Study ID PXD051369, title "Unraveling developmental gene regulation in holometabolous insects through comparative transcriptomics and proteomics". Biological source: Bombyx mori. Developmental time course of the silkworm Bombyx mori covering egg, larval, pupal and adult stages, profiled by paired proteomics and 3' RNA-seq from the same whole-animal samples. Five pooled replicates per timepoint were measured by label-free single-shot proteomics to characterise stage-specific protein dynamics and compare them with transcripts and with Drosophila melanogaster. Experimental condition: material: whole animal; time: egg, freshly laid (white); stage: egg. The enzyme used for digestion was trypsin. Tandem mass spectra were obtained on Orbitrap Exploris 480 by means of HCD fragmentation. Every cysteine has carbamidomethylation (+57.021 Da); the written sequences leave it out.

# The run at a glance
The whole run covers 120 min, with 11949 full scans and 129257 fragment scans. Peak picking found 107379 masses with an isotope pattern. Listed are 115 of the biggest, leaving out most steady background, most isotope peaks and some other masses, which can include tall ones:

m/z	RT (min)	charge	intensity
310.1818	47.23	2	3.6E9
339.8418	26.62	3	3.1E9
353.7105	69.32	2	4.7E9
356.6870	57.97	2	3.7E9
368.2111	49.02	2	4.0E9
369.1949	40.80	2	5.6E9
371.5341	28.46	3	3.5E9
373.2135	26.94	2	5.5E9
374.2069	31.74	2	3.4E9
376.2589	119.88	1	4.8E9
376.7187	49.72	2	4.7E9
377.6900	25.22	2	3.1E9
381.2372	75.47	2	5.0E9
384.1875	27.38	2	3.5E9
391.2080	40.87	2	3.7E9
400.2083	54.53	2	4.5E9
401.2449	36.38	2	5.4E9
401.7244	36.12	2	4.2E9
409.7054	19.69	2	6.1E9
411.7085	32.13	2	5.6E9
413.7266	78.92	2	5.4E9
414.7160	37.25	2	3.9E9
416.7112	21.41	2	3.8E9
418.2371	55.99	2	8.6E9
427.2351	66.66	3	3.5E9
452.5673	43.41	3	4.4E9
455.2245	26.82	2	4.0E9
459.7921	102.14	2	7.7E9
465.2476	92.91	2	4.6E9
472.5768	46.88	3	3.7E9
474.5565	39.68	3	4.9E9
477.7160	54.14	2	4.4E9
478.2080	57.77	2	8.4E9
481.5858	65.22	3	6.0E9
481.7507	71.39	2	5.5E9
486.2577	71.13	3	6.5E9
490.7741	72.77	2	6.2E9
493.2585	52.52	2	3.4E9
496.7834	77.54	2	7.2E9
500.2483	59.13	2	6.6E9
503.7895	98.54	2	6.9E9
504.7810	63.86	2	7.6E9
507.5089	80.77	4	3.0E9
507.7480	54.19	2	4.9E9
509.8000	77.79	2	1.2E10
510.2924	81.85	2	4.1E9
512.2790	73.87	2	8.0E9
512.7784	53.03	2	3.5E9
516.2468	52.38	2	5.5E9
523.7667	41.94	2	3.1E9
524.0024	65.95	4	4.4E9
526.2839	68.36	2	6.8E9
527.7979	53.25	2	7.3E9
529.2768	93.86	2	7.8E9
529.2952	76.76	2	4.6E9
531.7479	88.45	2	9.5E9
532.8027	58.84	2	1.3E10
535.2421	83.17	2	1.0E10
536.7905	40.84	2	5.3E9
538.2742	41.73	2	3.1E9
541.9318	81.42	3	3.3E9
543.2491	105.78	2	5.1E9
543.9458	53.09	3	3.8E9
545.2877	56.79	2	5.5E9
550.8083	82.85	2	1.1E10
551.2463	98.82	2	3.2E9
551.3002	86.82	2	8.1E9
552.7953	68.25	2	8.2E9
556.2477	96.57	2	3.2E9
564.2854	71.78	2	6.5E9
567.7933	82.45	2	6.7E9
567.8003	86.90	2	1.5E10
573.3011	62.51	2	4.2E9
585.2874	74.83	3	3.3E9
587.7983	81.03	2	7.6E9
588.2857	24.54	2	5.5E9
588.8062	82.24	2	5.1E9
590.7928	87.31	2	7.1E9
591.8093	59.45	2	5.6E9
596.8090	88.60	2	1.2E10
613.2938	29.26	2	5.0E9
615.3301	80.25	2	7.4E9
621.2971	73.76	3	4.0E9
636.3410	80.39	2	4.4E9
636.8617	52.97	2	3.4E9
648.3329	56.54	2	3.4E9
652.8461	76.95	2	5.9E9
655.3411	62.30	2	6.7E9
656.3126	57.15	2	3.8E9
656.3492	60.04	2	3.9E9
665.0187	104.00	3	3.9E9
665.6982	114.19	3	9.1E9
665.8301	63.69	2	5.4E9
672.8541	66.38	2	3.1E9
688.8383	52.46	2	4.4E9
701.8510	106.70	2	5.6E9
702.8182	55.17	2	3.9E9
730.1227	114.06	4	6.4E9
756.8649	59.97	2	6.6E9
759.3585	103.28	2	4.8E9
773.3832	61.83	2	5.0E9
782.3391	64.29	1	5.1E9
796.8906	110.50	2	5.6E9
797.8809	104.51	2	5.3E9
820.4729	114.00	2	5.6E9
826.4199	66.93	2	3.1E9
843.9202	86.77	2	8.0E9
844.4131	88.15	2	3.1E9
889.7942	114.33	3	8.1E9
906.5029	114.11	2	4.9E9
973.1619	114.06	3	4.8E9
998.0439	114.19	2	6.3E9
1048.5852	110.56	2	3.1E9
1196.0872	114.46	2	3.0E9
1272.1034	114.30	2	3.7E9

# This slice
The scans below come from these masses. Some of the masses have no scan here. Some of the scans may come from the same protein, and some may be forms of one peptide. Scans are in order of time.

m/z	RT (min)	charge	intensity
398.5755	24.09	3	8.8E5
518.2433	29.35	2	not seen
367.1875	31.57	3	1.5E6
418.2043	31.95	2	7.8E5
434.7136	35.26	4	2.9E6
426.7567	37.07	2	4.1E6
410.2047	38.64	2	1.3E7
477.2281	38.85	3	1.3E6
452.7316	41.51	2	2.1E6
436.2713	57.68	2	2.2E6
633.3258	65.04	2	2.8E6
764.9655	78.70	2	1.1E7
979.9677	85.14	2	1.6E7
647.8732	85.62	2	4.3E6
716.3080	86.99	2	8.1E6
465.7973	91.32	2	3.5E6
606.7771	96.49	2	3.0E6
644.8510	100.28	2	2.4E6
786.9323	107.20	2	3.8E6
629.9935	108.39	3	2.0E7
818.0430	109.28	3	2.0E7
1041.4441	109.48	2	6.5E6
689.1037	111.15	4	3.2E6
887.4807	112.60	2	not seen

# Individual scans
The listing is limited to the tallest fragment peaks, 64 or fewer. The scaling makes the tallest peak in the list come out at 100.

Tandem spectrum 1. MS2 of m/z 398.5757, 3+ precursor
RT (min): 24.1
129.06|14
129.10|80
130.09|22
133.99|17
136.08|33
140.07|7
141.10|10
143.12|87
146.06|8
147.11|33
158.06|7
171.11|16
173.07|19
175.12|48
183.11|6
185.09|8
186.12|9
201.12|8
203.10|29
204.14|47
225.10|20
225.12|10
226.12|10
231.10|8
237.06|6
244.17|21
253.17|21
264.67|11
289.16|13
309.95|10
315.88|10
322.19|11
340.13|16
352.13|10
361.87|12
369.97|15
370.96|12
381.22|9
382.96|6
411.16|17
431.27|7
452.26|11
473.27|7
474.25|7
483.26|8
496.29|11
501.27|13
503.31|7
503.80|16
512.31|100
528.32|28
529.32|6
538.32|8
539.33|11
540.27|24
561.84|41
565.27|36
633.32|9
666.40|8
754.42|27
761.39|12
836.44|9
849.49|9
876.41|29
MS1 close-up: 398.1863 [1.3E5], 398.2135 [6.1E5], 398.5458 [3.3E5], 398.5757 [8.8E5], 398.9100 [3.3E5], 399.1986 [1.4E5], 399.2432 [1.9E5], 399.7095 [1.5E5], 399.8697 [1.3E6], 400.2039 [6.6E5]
Proposed peptides: {"AVLRPEPQKR": 0.99}
Annotated peaks:
mz,ion
143.12,a2
171.11,b2
175.12,y1
264.67,y4 2+
431.27,y3
483.26,int(EPQK)
496.29,int(LRPE)
503.31,y8-H2O 2+
503.80,y8-NH3 2+
512.31,y8 2+
528.32,y4
561.84,y9 2+
666.40,b6
754.42,y6

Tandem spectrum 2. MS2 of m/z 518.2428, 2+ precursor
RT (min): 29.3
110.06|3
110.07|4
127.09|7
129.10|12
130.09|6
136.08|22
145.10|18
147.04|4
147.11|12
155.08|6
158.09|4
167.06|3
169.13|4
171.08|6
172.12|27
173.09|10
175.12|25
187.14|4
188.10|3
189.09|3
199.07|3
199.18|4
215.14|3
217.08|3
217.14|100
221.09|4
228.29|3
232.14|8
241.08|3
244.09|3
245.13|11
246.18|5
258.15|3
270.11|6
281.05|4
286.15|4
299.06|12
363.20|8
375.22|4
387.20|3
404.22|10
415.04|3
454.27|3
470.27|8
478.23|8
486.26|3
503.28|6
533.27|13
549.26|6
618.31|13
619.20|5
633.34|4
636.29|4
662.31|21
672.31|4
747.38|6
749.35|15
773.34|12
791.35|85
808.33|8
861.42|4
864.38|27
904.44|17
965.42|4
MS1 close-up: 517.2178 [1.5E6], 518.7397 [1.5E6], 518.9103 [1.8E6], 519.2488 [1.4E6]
Proposed peptides: {"MIEEETQR": 0.99}
Annotated peaks:
mz,ion
158.09,y1-NH3
175.12,y1
217.14,a2
245.13,b2
286.15,y2-NH3
387.20,y3-NH3
404.22,y3
533.27,y4
662.31,y5
773.34,y6-H2O
791.35,y6
904.44,y7

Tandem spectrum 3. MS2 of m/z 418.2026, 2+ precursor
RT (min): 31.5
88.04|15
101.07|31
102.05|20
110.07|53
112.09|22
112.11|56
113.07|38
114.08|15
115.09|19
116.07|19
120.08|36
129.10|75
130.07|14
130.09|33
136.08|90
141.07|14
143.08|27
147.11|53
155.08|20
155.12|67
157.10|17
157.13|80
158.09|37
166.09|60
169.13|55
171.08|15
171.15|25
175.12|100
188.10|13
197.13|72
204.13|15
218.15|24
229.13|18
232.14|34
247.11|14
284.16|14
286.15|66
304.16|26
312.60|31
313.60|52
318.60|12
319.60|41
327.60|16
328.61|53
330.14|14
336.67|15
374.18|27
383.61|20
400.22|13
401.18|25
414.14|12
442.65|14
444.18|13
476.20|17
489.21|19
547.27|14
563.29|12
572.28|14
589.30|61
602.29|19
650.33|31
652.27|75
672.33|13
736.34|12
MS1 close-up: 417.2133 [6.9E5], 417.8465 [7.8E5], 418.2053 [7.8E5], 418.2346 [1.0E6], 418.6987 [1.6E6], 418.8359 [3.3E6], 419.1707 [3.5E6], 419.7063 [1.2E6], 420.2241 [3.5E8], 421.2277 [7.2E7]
Proposed peptides: {"VM[+15.9949]LEDGR": 0.99}
Annotated peaks:
mz,ion
88.04,imm D
102.05,imm E
112.09,imm R-NH3
158.09,y1-NH3
175.12,y1
232.14,y2
247.11,b2
330.14,y3-NH3
589.30,y5
672.33,y6-CH4SO
736.34,y6

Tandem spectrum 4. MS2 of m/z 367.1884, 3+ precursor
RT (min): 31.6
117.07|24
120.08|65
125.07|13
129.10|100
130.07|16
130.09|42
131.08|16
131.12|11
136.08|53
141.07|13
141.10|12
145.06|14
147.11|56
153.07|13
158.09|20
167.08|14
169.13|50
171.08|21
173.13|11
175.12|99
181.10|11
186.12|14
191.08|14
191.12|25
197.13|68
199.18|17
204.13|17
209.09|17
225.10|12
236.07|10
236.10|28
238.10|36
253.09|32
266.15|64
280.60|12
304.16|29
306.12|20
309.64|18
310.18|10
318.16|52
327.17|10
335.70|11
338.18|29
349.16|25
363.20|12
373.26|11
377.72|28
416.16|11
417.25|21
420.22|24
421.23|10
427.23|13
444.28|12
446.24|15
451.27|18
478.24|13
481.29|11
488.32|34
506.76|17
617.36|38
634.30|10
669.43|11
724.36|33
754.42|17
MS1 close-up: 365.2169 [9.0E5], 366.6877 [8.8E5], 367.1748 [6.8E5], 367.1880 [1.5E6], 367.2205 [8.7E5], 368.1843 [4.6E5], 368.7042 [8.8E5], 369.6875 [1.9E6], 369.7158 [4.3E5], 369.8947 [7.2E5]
Proposed peptides: {"SGGGSHESLLR": 0.98}
Annotated peaks:
mz,ion
117.07,a2
145.06,b2
158.09,y1-NH3
175.12,y1
377.72,y6 2+
421.23,y7 2+
488.32,y4
506.76,y10 2+
617.36,y5
754.42,y6

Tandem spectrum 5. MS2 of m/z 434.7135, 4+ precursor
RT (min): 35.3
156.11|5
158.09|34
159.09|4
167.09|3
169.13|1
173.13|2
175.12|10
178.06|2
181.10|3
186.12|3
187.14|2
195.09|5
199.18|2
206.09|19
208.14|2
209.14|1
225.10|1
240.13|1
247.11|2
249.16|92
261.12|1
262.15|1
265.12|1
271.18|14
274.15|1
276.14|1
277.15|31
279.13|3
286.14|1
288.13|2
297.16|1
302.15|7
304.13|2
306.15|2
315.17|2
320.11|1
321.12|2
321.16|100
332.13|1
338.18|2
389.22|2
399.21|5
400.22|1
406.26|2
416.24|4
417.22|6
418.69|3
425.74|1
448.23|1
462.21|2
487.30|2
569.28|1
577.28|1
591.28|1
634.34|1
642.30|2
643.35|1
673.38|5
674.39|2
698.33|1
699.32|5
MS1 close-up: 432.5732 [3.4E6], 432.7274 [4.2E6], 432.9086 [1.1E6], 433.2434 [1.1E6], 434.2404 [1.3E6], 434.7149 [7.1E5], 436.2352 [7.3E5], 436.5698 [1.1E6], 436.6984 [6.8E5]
Proposed peptides: {"GKEPWTLSHGGADHSR at M+1": 0.99}
Annotated peaks:
mz,ion
158.09,y1-NH3
159.09,imm W
175.12,y1
186.12,b2
262.15,y2
297.16,b3-H2O
315.17,b3
399.21,y3
418.69,y8 2+
462.21,y9 2+
569.28,y11 2+
642.30,y6
699.32,y7

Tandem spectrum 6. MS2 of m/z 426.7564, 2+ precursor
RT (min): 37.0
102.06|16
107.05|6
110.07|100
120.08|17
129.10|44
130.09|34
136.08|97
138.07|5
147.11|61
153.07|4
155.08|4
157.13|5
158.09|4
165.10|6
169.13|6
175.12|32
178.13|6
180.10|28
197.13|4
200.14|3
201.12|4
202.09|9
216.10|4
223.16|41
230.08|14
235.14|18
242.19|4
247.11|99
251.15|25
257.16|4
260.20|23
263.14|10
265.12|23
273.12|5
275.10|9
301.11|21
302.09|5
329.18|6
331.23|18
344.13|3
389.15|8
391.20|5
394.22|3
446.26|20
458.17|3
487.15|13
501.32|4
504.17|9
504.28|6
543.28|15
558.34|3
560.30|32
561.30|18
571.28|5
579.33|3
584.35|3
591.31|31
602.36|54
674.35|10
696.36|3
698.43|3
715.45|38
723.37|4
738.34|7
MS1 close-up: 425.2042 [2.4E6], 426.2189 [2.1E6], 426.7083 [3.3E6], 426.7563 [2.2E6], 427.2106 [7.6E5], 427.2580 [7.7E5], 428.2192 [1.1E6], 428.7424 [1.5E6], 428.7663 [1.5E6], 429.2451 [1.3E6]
Proposed peptides: {"HLTNLVR": 0.99}
Annotated peaks:
mz,ion
110.07,imm H
158.09,y1-NH3
175.12,y1
223.16,a2
251.15,b2
257.16,y2-NH3
329.18,int(LTN)
501.32,y4
579.33,b5
584.35,y5-H2O
602.36,y5
715.45,y6

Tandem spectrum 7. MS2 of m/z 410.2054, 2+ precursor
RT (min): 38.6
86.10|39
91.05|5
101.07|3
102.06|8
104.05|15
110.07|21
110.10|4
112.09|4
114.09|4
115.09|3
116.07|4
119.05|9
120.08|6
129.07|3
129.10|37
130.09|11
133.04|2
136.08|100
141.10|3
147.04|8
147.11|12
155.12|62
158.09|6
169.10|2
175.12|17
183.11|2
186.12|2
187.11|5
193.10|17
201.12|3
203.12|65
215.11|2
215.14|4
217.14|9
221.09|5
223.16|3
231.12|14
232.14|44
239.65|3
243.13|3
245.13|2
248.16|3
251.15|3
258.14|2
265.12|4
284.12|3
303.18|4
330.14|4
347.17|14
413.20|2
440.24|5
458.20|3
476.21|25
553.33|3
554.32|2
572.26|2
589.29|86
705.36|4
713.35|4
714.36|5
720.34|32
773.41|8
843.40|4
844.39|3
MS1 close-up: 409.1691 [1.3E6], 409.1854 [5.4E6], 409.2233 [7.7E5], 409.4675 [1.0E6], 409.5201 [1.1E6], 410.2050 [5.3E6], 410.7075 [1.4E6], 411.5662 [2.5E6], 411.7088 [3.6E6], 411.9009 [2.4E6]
Against scan 3, the neutral mass is about 15.99 Da lighter. The peaks in common include scan 3's y1, y2 and y5. Moved by the same mass: that scan's b2 to 231.12, y6 to 720.34.
Proposed peptides: {"VMLEDGR": 0.99}
Annotated peaks:
mz,ion
86.10,imm L/I
102.06,imm E
104.05,imm M
112.09,imm R-NH3
158.09,y1-NH3
175.12,y1
203.12,a2
215.11,y2-NH3
215.14,int(LE-CO)
217.14,int(ML-CO)
231.12,b2
232.14,y2
243.13,int(LE)
245.13,int(ML)
330.14,y3-NH3
347.17,y3
458.20,y4-H2O
476.21,y4
572.26,y5-NH3
589.29,y5
720.34,y6

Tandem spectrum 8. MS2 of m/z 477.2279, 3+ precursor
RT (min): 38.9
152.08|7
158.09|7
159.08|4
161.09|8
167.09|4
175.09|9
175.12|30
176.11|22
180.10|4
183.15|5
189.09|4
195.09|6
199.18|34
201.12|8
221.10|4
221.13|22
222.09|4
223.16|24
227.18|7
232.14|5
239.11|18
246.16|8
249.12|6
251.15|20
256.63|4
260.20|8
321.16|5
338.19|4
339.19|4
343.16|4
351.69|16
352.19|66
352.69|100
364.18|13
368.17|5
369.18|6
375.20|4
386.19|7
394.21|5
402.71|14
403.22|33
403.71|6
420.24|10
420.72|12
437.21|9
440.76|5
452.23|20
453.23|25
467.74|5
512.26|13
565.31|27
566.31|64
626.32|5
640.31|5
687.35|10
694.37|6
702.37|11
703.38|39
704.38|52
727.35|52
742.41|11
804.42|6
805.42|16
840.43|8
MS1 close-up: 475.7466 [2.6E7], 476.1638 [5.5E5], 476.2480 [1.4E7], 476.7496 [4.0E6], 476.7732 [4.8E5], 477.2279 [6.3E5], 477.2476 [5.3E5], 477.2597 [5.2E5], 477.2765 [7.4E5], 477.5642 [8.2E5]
Proposed peptides: {"TSSAASTHTFTYR": 0.90}
Annotated peaks:
mz,ion
158.09,y1-NH3
161.09,a2
175.12,y1
189.09,b2
321.16,y2-NH3
338.19,y2
687.35,y5

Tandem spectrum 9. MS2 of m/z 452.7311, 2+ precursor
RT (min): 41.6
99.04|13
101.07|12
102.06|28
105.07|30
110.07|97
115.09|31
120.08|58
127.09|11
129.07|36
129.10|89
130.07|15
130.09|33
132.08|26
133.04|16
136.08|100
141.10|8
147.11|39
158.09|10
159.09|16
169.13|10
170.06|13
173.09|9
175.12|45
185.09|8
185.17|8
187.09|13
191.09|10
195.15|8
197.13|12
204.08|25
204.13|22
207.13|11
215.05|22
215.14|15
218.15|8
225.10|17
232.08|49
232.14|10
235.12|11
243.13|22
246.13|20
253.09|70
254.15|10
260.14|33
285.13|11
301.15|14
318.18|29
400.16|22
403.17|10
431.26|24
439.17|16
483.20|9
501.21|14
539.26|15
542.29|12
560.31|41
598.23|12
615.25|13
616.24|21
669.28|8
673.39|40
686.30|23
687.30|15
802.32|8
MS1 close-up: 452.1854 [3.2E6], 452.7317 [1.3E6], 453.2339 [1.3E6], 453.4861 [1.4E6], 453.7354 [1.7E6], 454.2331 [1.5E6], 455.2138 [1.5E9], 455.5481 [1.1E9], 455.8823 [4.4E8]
Proposed peptides: {"ACIELNGK": 0.99}
Annotated peaks:
mz,ion
102.06,imm E
129.10,y1-H2O
130.09,y1-NH3
133.04,imm C(cam)
147.11,y1
204.08,a2
204.13,y2
232.08,b2
301.15,y3-NH3
318.18,y3
403.17,int(CIE)
431.26,y4
542.29,y5-H2O
560.31,y5
673.39,y6

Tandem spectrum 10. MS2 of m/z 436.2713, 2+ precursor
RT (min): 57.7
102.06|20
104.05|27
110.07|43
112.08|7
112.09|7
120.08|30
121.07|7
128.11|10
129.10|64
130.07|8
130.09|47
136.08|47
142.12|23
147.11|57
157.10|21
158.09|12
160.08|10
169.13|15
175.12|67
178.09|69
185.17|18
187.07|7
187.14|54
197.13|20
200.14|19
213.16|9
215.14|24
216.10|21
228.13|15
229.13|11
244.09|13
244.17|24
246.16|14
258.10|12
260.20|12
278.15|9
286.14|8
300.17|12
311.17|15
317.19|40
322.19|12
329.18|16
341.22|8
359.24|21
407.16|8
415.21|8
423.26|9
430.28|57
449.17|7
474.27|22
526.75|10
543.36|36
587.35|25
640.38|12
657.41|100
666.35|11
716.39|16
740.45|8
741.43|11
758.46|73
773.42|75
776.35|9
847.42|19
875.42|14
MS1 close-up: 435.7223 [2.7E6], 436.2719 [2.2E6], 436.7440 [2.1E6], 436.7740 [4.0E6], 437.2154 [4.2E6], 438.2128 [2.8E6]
Proposed peptides: {"ITNLIAAR": 0.99}
Annotated peaks:
mz,ion
112.09,imm R-NH3
158.09,y1-NH3
175.12,y1
187.14,a2
197.13,b2-H2O
215.14,b2
229.13,y2-NH3
246.16,y2
300.17,y3-NH3
311.17,b3-H2O
317.19,y3
329.18,b3
341.22,int(NLI)
430.28,y4
543.36,y5
640.38,y6-NH3
657.41,y6
740.45,y7-H2O
741.43,y7-NH3
758.46,y7

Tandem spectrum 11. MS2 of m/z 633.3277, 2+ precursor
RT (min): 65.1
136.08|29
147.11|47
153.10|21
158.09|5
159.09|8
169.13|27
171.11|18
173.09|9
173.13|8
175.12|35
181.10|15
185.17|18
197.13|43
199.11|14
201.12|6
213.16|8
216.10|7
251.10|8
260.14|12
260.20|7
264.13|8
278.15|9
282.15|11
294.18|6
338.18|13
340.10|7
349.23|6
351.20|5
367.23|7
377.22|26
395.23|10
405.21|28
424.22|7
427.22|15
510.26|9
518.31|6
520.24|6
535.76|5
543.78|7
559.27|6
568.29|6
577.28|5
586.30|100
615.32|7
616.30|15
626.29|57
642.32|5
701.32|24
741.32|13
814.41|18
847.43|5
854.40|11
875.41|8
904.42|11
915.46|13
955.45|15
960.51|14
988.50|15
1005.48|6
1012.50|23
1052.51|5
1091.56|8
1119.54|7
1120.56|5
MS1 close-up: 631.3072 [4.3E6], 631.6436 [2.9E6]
Proposed peptides: {"ERADAVFDTLK at M+1": 0.25}
Annotated peaks:
mz,ion
147.11,y1
260.20,y2
642.32,b6
904.42,b8
1005.48,b9

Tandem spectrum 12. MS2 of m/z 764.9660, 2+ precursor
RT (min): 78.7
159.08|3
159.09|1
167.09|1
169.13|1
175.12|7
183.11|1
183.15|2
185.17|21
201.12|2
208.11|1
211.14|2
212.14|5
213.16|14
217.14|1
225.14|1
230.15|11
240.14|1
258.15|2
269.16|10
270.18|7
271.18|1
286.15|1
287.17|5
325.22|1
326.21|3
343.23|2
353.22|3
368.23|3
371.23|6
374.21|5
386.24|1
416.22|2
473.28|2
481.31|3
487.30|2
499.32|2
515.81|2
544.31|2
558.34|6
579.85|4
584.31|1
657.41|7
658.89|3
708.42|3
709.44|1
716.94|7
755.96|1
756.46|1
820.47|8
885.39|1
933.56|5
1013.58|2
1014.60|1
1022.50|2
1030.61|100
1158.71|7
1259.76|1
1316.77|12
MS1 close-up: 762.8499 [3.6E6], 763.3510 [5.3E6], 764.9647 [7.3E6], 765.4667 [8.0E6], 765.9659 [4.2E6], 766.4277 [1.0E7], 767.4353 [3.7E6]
Proposed peptides: {"IVGTKPLYVALAQR": 0.99}
Annotated peaks:
mz,ion
159.08,int(GT)
175.12,y1
183.15,int(PL-CO)
185.17,a2
211.14,int(PL)
212.14,int(TK-H2O)
213.16,b2
230.15,int(TK)
240.14,int(VGT-H2O)
258.15,int(VGT)
269.16,int(GTK-H2O)
270.18,b3
286.15,y2-NH3
287.17,int(GTK)
343.23,a4
353.22,b4-H2O
371.23,b4
374.21,y3
386.24,int(VGTK)
473.28,int(PLYV)
481.31,b5-H2O
487.30,y4
499.32,b5
515.81,y9 2+
544.31,int(PLYVA)
558.34,y5
579.85,y10 2+
657.41,y6
658.89,y12 2+
708.42,y13 2+
755.96,parent-H2O 2+
756.46,parent-H2O 2+ M+1
820.47,y7
933.56,y8
1013.58,y9-NH3
1030.61,y9
1158.71,y10
1259.76,y11
1316.77,y12

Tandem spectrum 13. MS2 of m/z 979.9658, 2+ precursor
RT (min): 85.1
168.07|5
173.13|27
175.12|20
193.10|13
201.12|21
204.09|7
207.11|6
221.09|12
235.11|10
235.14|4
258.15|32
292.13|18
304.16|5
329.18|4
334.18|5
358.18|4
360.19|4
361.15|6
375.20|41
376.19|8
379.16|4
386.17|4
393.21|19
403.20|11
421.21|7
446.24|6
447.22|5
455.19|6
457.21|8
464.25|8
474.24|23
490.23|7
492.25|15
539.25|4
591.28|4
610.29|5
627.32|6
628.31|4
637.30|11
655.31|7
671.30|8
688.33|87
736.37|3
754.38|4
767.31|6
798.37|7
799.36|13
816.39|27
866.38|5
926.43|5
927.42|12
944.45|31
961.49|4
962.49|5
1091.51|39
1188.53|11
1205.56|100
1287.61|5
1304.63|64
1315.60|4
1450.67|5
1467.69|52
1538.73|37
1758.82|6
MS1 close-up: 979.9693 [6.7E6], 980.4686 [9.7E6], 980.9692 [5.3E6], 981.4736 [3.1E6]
Proposed peptides: {"SLGYAYVNFQQPTDAER": 0.99}
Annotated peaks:
mz,ion
173.13,a2
175.12,y1
193.10,int(GY-CO)
201.12,b2
207.11,int(YA-CO)
221.09,int(GY)
235.11,int(YA)
258.15,b3
292.13,int(GYA)
304.16,y2
334.18,int(LGY)
358.18,y3-NH3
375.20,y3
393.21,a4
403.20,b4-H2O
421.21,b4
455.19,int(GYAY)
464.25,a5
474.24,b5-H2O
490.23,y4
492.25,b5
627.32,a6
637.30,b6-H2O
655.31,b6
671.30,y6-NH3
688.33,y6
736.37,b7-H2O
754.38,b7
798.37,y7-H2O
799.36,y7-NH3
816.39,y7
926.43,y8-H2O
927.42,y8-NH3
944.45,y8
1091.51,y9
1188.53,y10-NH3
1205.56,y10
1287.61,y11-NH3
1304.63,y11
1450.67,y12-NH3
1467.69,y12
1538.73,y13
1758.82,y15

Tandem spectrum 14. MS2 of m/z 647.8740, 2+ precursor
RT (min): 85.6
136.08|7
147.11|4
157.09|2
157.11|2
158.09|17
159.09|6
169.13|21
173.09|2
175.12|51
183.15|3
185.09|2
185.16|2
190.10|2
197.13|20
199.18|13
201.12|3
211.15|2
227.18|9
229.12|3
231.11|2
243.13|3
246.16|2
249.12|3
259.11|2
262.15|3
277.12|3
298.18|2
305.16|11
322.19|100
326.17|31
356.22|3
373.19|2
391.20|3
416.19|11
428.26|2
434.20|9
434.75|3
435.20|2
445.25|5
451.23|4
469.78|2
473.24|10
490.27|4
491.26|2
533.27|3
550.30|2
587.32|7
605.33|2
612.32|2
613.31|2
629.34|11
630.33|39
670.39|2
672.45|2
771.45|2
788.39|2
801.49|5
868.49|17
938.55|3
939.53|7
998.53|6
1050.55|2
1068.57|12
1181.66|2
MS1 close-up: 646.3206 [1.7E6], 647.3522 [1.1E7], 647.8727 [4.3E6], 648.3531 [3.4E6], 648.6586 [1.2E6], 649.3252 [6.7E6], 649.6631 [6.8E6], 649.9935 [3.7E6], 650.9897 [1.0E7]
Proposed peptides: {"ILEAPTLEVGPR": 0.99}
Annotated peaks:
mz,ion
158.09,y1-NH3
175.12,y1
199.18,a2
227.18,b2
356.22,b3
428.26,y4
434.75,y8 2+
670.39,y6
771.45,y7
868.49,y8
939.53,y9
1050.55,y10-H2O
1068.57,y10
1181.66,y11

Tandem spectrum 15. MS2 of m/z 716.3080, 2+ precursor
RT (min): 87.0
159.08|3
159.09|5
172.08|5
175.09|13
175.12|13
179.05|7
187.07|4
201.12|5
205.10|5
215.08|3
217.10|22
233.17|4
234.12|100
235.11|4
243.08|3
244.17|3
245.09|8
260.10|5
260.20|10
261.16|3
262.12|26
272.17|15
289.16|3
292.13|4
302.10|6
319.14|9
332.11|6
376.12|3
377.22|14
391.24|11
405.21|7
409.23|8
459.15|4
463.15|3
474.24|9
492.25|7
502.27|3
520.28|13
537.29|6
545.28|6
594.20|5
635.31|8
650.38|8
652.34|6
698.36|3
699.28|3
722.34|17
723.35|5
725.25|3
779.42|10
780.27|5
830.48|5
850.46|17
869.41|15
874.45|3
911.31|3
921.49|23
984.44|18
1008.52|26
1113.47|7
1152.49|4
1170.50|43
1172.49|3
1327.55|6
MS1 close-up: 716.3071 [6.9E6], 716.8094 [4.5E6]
Proposed peptides: {"NFGEDFSDEMLK": 0.99}
Annotated peaks:
mz,ion
159.08,int(GE-CO)
187.07,int(GE)
205.10,int(FG)
217.10,int(FS-H2O)
234.12,a2
235.11,int(FS)
245.09,b2-NH3
260.20,y2
262.12,b2
302.10,int(GED)
319.14,b3
332.11,int(SDE)
376.12,int(DEM)
391.24,y3
463.15,int(SDEM)
502.27,y4-H2O
520.28,y4
635.31,y5
722.34,y6
869.41,y7
984.44,y8
1113.47,y9
1152.49,y10-H2O
1170.50,y10

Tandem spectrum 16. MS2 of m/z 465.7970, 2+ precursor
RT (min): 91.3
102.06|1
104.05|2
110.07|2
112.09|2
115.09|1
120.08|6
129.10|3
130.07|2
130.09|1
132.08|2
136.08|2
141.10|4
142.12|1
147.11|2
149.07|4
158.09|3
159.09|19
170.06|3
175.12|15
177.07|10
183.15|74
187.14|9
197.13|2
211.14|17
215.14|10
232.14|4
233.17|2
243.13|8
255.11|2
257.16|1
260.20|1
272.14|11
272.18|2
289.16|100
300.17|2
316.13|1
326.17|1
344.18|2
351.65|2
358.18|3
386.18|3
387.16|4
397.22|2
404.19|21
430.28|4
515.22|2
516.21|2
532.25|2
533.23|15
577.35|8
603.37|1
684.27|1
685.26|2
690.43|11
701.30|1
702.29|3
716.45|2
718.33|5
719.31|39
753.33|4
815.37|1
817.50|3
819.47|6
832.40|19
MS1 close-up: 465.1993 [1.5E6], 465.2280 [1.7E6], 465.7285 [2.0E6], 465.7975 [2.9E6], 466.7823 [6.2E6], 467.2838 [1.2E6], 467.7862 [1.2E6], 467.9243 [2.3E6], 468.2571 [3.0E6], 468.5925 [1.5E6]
Proposed peptides: {"ITLETLIK": 0.90}
Annotated peaks:
mz,ion
102.06,imm E
129.10,y1-H2O
130.09,y1-NH3
147.11,y1
187.14,a2
197.13,b2-H2O
215.14,b2
260.20,y2
603.37,y5
716.45,y6
817.50,y7
Probable second peptide in the scan: IEIFGVVR/2 at m/z 466.78, with y1 175.12, b2 243.13, y4 430.28, y5 577.35, y6 690.43, y7 819.47

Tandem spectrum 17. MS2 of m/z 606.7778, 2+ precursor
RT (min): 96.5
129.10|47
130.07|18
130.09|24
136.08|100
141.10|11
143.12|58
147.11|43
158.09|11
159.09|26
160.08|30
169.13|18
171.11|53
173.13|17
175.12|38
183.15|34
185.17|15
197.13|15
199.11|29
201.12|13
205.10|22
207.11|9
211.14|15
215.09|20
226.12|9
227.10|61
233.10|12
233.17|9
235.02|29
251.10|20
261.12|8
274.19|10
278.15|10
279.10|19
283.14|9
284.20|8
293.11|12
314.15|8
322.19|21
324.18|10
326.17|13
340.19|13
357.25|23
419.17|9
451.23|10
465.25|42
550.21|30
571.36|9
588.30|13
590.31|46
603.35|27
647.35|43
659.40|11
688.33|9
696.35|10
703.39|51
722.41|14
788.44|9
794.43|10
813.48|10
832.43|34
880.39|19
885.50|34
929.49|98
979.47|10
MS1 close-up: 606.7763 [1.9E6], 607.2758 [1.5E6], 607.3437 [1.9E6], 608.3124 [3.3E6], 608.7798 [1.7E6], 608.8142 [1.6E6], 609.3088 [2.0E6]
Proposed peptides: {"MTVYEYFMK at M+1": 0.70}
Annotated peaks:
mz,ion
129.10,y1-H2O
130.09,y1-NH3
136.08,imm Y
147.11,y1
205.10,a2
215.09,b2-H2O
233.10,b2
261.12,y2-NH3
278.15,y2
314.15,b3-H2O
880.39,y6
979.47,y7

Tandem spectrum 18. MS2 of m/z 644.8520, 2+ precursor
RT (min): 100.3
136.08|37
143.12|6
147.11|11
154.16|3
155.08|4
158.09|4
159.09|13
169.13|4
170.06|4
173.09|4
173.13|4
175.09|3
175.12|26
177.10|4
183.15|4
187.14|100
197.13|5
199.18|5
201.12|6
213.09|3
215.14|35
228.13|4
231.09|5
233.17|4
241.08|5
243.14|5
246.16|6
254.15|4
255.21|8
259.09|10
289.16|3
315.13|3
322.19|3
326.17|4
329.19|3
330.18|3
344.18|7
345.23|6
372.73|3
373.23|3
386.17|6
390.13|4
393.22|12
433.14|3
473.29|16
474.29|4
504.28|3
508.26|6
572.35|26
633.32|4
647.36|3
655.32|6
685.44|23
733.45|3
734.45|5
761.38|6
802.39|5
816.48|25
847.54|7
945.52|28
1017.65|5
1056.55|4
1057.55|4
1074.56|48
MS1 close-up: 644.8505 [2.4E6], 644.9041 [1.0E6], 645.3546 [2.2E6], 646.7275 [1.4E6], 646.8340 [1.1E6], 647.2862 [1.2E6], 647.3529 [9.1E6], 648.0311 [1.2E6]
Proposed peptides: {"TLEEMLVQVAR": 0.99}
Annotated peaks:
mz,ion
158.09,y1-NH3
175.12,y1
187.14,a2
197.13,b2-H2O
215.14,b2
228.13,int(VQ)
241.08,int(EE-H2O)
243.14,int(LE)
246.16,y2
259.09,int(EE)
326.17,b3-H2O
344.18,b3
345.23,y3
390.13,int(EEM)
572.35,y5
685.44,y6
816.48,y7
945.52,y8
1056.55,y9-H2O
1057.55,y9-NH3
1074.56,y9

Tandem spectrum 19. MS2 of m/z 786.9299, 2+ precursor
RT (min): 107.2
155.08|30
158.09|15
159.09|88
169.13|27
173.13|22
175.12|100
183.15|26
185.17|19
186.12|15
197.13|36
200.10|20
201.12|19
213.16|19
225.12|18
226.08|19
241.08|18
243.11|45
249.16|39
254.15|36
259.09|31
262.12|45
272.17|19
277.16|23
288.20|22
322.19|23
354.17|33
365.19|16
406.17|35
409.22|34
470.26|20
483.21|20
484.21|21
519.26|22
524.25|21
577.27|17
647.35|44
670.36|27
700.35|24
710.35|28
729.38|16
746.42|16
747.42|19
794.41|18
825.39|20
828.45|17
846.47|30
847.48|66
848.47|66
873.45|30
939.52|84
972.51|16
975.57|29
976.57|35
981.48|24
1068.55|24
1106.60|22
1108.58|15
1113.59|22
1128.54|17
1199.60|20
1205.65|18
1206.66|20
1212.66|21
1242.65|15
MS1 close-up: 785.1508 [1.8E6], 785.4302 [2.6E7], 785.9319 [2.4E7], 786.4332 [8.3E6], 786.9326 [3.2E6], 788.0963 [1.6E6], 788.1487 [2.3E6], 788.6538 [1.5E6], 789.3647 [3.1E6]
Proposed peptides: {"FNVVDAVDITINPR": 0.40}
Annotated peaks:
mz,ion
158.09,y1-NH3
175.12,y1
262.12,b2
272.17,y2
828.45,y7
1113.59,y10
1212.66,y11

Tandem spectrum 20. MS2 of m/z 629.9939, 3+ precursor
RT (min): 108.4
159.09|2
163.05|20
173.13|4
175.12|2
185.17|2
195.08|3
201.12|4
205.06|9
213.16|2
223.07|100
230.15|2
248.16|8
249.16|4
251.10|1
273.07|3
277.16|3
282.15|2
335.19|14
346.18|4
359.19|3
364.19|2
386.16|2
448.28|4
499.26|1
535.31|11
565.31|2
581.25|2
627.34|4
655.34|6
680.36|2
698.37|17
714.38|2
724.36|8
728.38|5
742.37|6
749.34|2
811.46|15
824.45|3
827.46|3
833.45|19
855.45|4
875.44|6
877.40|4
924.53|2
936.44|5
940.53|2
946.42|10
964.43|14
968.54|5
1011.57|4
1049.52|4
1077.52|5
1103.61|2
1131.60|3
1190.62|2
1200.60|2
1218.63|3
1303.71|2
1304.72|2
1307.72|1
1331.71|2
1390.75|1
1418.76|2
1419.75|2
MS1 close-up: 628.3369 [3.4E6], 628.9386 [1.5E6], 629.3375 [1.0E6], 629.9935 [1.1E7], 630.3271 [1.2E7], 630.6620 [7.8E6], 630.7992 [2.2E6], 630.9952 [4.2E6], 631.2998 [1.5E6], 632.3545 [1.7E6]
Proposed peptides: none found

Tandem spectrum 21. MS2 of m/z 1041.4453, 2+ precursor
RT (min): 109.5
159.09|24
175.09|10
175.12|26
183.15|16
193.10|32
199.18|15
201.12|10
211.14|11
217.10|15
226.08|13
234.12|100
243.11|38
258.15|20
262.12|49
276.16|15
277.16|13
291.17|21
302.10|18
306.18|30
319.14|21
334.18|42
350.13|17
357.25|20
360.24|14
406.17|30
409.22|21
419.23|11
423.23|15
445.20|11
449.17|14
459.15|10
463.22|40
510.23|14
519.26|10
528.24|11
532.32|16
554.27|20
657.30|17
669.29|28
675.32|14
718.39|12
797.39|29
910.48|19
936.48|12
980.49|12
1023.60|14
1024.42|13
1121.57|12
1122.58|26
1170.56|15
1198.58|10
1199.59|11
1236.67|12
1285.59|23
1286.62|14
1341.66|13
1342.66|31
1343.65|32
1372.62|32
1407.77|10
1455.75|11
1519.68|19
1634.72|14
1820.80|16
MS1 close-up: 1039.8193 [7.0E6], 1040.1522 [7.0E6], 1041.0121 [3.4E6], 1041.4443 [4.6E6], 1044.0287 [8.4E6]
Relative to scan 15, this peptide measures about 650.27 Da heavier. Shared peaks include that scan's b2 and b3. Shifted by that mass: that scan's y2 to 910.48 (y7 here), y4 to 1170.56 (y9 here), y5 to 1285.59 (y10 here), y6 to 1372.62 (y11 here), y7 to 1519.68 (y12 here).
Proposed peptides: {"NFGEDFSDEMLKDMFEK": 0.99}
Annotated peaks:
mz,ion
234.12,a2
258.15,y2-H2O
262.12,b2
276.16,y2
302.10,int(GED)
319.14,b3
350.13,int(DFS)
423.23,y3
449.17,int(FGED)
554.27,y4
669.29,y5
797.39,y6
910.48,y7
1170.56,y9
1285.59,y10
1372.62,y11
1519.68,y12
1634.72,y13
1820.80,y15

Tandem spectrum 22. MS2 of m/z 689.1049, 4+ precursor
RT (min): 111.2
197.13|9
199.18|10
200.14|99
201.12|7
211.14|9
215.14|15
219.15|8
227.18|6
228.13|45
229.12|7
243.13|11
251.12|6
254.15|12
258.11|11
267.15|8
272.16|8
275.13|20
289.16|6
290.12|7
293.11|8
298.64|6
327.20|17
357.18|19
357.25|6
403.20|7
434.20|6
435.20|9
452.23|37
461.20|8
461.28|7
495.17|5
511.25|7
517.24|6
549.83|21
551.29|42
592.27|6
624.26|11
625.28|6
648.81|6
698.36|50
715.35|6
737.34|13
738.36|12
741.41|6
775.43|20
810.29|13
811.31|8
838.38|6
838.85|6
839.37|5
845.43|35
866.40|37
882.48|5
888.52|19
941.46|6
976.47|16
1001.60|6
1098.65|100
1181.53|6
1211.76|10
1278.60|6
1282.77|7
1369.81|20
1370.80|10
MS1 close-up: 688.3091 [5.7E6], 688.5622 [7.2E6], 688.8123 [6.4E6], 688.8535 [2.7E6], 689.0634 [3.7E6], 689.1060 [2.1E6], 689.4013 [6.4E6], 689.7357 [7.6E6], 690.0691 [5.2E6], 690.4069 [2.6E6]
Proposed peptides: {"ITGMLLEIDNSELLHM[+15.9949]LEHAESLK at M+1": 0.40}
Annotated peaks:
mz,ion
197.13,b2-H2O
215.14,b2
254.15,b3-H2O
272.16,b3
403.20,b4
941.46,y16 2+

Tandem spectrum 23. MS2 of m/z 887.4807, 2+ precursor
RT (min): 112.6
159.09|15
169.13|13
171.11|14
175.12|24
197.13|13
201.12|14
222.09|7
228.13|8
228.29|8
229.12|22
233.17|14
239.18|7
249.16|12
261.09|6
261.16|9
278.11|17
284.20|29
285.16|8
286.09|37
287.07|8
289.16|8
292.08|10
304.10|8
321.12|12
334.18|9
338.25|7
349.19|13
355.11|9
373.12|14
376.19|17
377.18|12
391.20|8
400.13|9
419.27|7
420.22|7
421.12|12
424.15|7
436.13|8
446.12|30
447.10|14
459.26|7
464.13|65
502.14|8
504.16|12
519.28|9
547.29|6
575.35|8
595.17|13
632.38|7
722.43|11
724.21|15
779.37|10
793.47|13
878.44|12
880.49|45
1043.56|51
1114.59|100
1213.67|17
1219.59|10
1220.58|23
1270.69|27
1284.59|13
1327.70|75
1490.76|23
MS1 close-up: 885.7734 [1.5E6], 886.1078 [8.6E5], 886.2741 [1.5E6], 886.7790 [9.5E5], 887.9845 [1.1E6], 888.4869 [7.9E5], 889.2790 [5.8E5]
Proposed peptides: {"LGLYGGVAYSAFSTLVR": 0.99}
Annotated peaks:
mz,ion
171.11,b2
175.12,y1
228.13,int(GVA)
278.11,int(YGG)
284.20,b3
285.16,int(GGVA)
334.18,int(GLY)
377.18,int(YGGV)
391.20,int(GLYG)
575.35,y5
722.43,y6
880.49,y8
1043.56,y9
1114.59,y10
1213.67,y11
1270.69,y12
1327.70,y13
1490.76,y14

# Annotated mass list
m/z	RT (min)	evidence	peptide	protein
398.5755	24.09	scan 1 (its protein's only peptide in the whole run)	AVLRPEPQKR	Ras-related C3 botulinum toxin substrate 1 (A0A8R2ANW5) (rests on one peptide)
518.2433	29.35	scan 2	MIEEETQR	Uncharacterized protein (A0A8R2AMI4)
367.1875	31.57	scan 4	SGGGSHESLLR	Ubiquitin-like protein 7 (A0A8R2APF0)
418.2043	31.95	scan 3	VM[+15.9949]LEDGR	PAbp
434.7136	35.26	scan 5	GKEPWTLSHGGADHSR at M+1	Electron transfer flavoprotein-ubiquinone oxidoreductase (A0A8R1WJ30)
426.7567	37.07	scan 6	HLTNLVR	Ubiquitin-like protein 7 (A0A8R2APF0)
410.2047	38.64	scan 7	VMLEDGR	PAbp
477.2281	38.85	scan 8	TSSAASTHTFTYR	Uncharacterized protein (A0A8R2AMI4)
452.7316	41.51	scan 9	ACIELNGK	PAbp
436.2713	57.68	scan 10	ITNLIAAR	Trafficking protein particle complex subunit 8 (A0A8R2LUZ1)
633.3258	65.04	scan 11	ERADAVFDTLK at M+1 (only a guess)	Trafficking protein particle complex subunit 8 (A0A8R2LUZ1), if the peptide is right
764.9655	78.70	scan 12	IVGTKPLYVALAQR	PAbp
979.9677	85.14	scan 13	SLGYAYVNFQQPTDAER	PAbp
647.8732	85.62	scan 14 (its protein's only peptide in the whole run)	ILEAPTLEVGPR	ago2 (rests on one peptide)
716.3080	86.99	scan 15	NFGEDFSDEMLK	PAbp
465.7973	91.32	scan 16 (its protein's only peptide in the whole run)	ITLETLIK	MED15 (rests on one peptide)
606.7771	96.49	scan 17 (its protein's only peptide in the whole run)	MTVYEYFMK at M+1 (uncertain)	ago2, if the peptide is right (rests on one peptide)
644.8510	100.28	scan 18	TLEEMLVQVAR	Trafficking protein particle complex subunit 8 (A0A8R2LUZ1)
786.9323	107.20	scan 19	FNVVDAVDITINPR (only a guess)	Trafficking protein particle complex subunit 8 (A0A8R2LUZ1), if the peptide is right
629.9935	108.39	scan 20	not assigned	-
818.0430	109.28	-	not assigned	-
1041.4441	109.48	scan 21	NFGEDFSDEMLKDMFEK	PAbp
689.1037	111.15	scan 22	ITGMLLEIDNSELLHM[+15.9949]LEHAESLK at M+1 (only a guess)	PAbp, if the peptide is right
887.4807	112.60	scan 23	LGLYGGVAYSAFSTLVR	Electron transfer flavoprotein-ubiquinone oxidoreductase (A0A8R1WJ30)

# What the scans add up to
- Scans 2 and 8: 2 peptides of Uncharacterized protein (A0A8R2AMI4). These scans cover residues 142-154 and 265-272 of its 397 residues.
- Scans 3, 7, 9, 12, 13, 15 and 21: 6 peptides of Polyadenylate-binding protein (PAbp, Q0N2S4). These scans cover residues 42-58, 189-205, 239-246, 318-324 and 350-363 of its 603 residues. Scan 22 may belong here too.
- Scans 4 and 6: 2 peptides of Ubiquitin-like protein 7 (A0A8R2APF0). These scans cover residues 182-188 and 254-264 of its 377 residues.
- Scans 5 and 23: 2 peptides of Electron transfer flavoprotein-ubiquinone oxidoreductase (101743256, A0A8R1WJ30). These scans cover residues 452-484 of its 606 residues.
- Scans 10 and 18: 2 peptides of Trafficking protein particle complex subunit 8 (A0A8R2LUZ1). These scans cover residues 711-721 and 1085-1092 of its 1379 residues. Scans 11 and 19 may belong here too.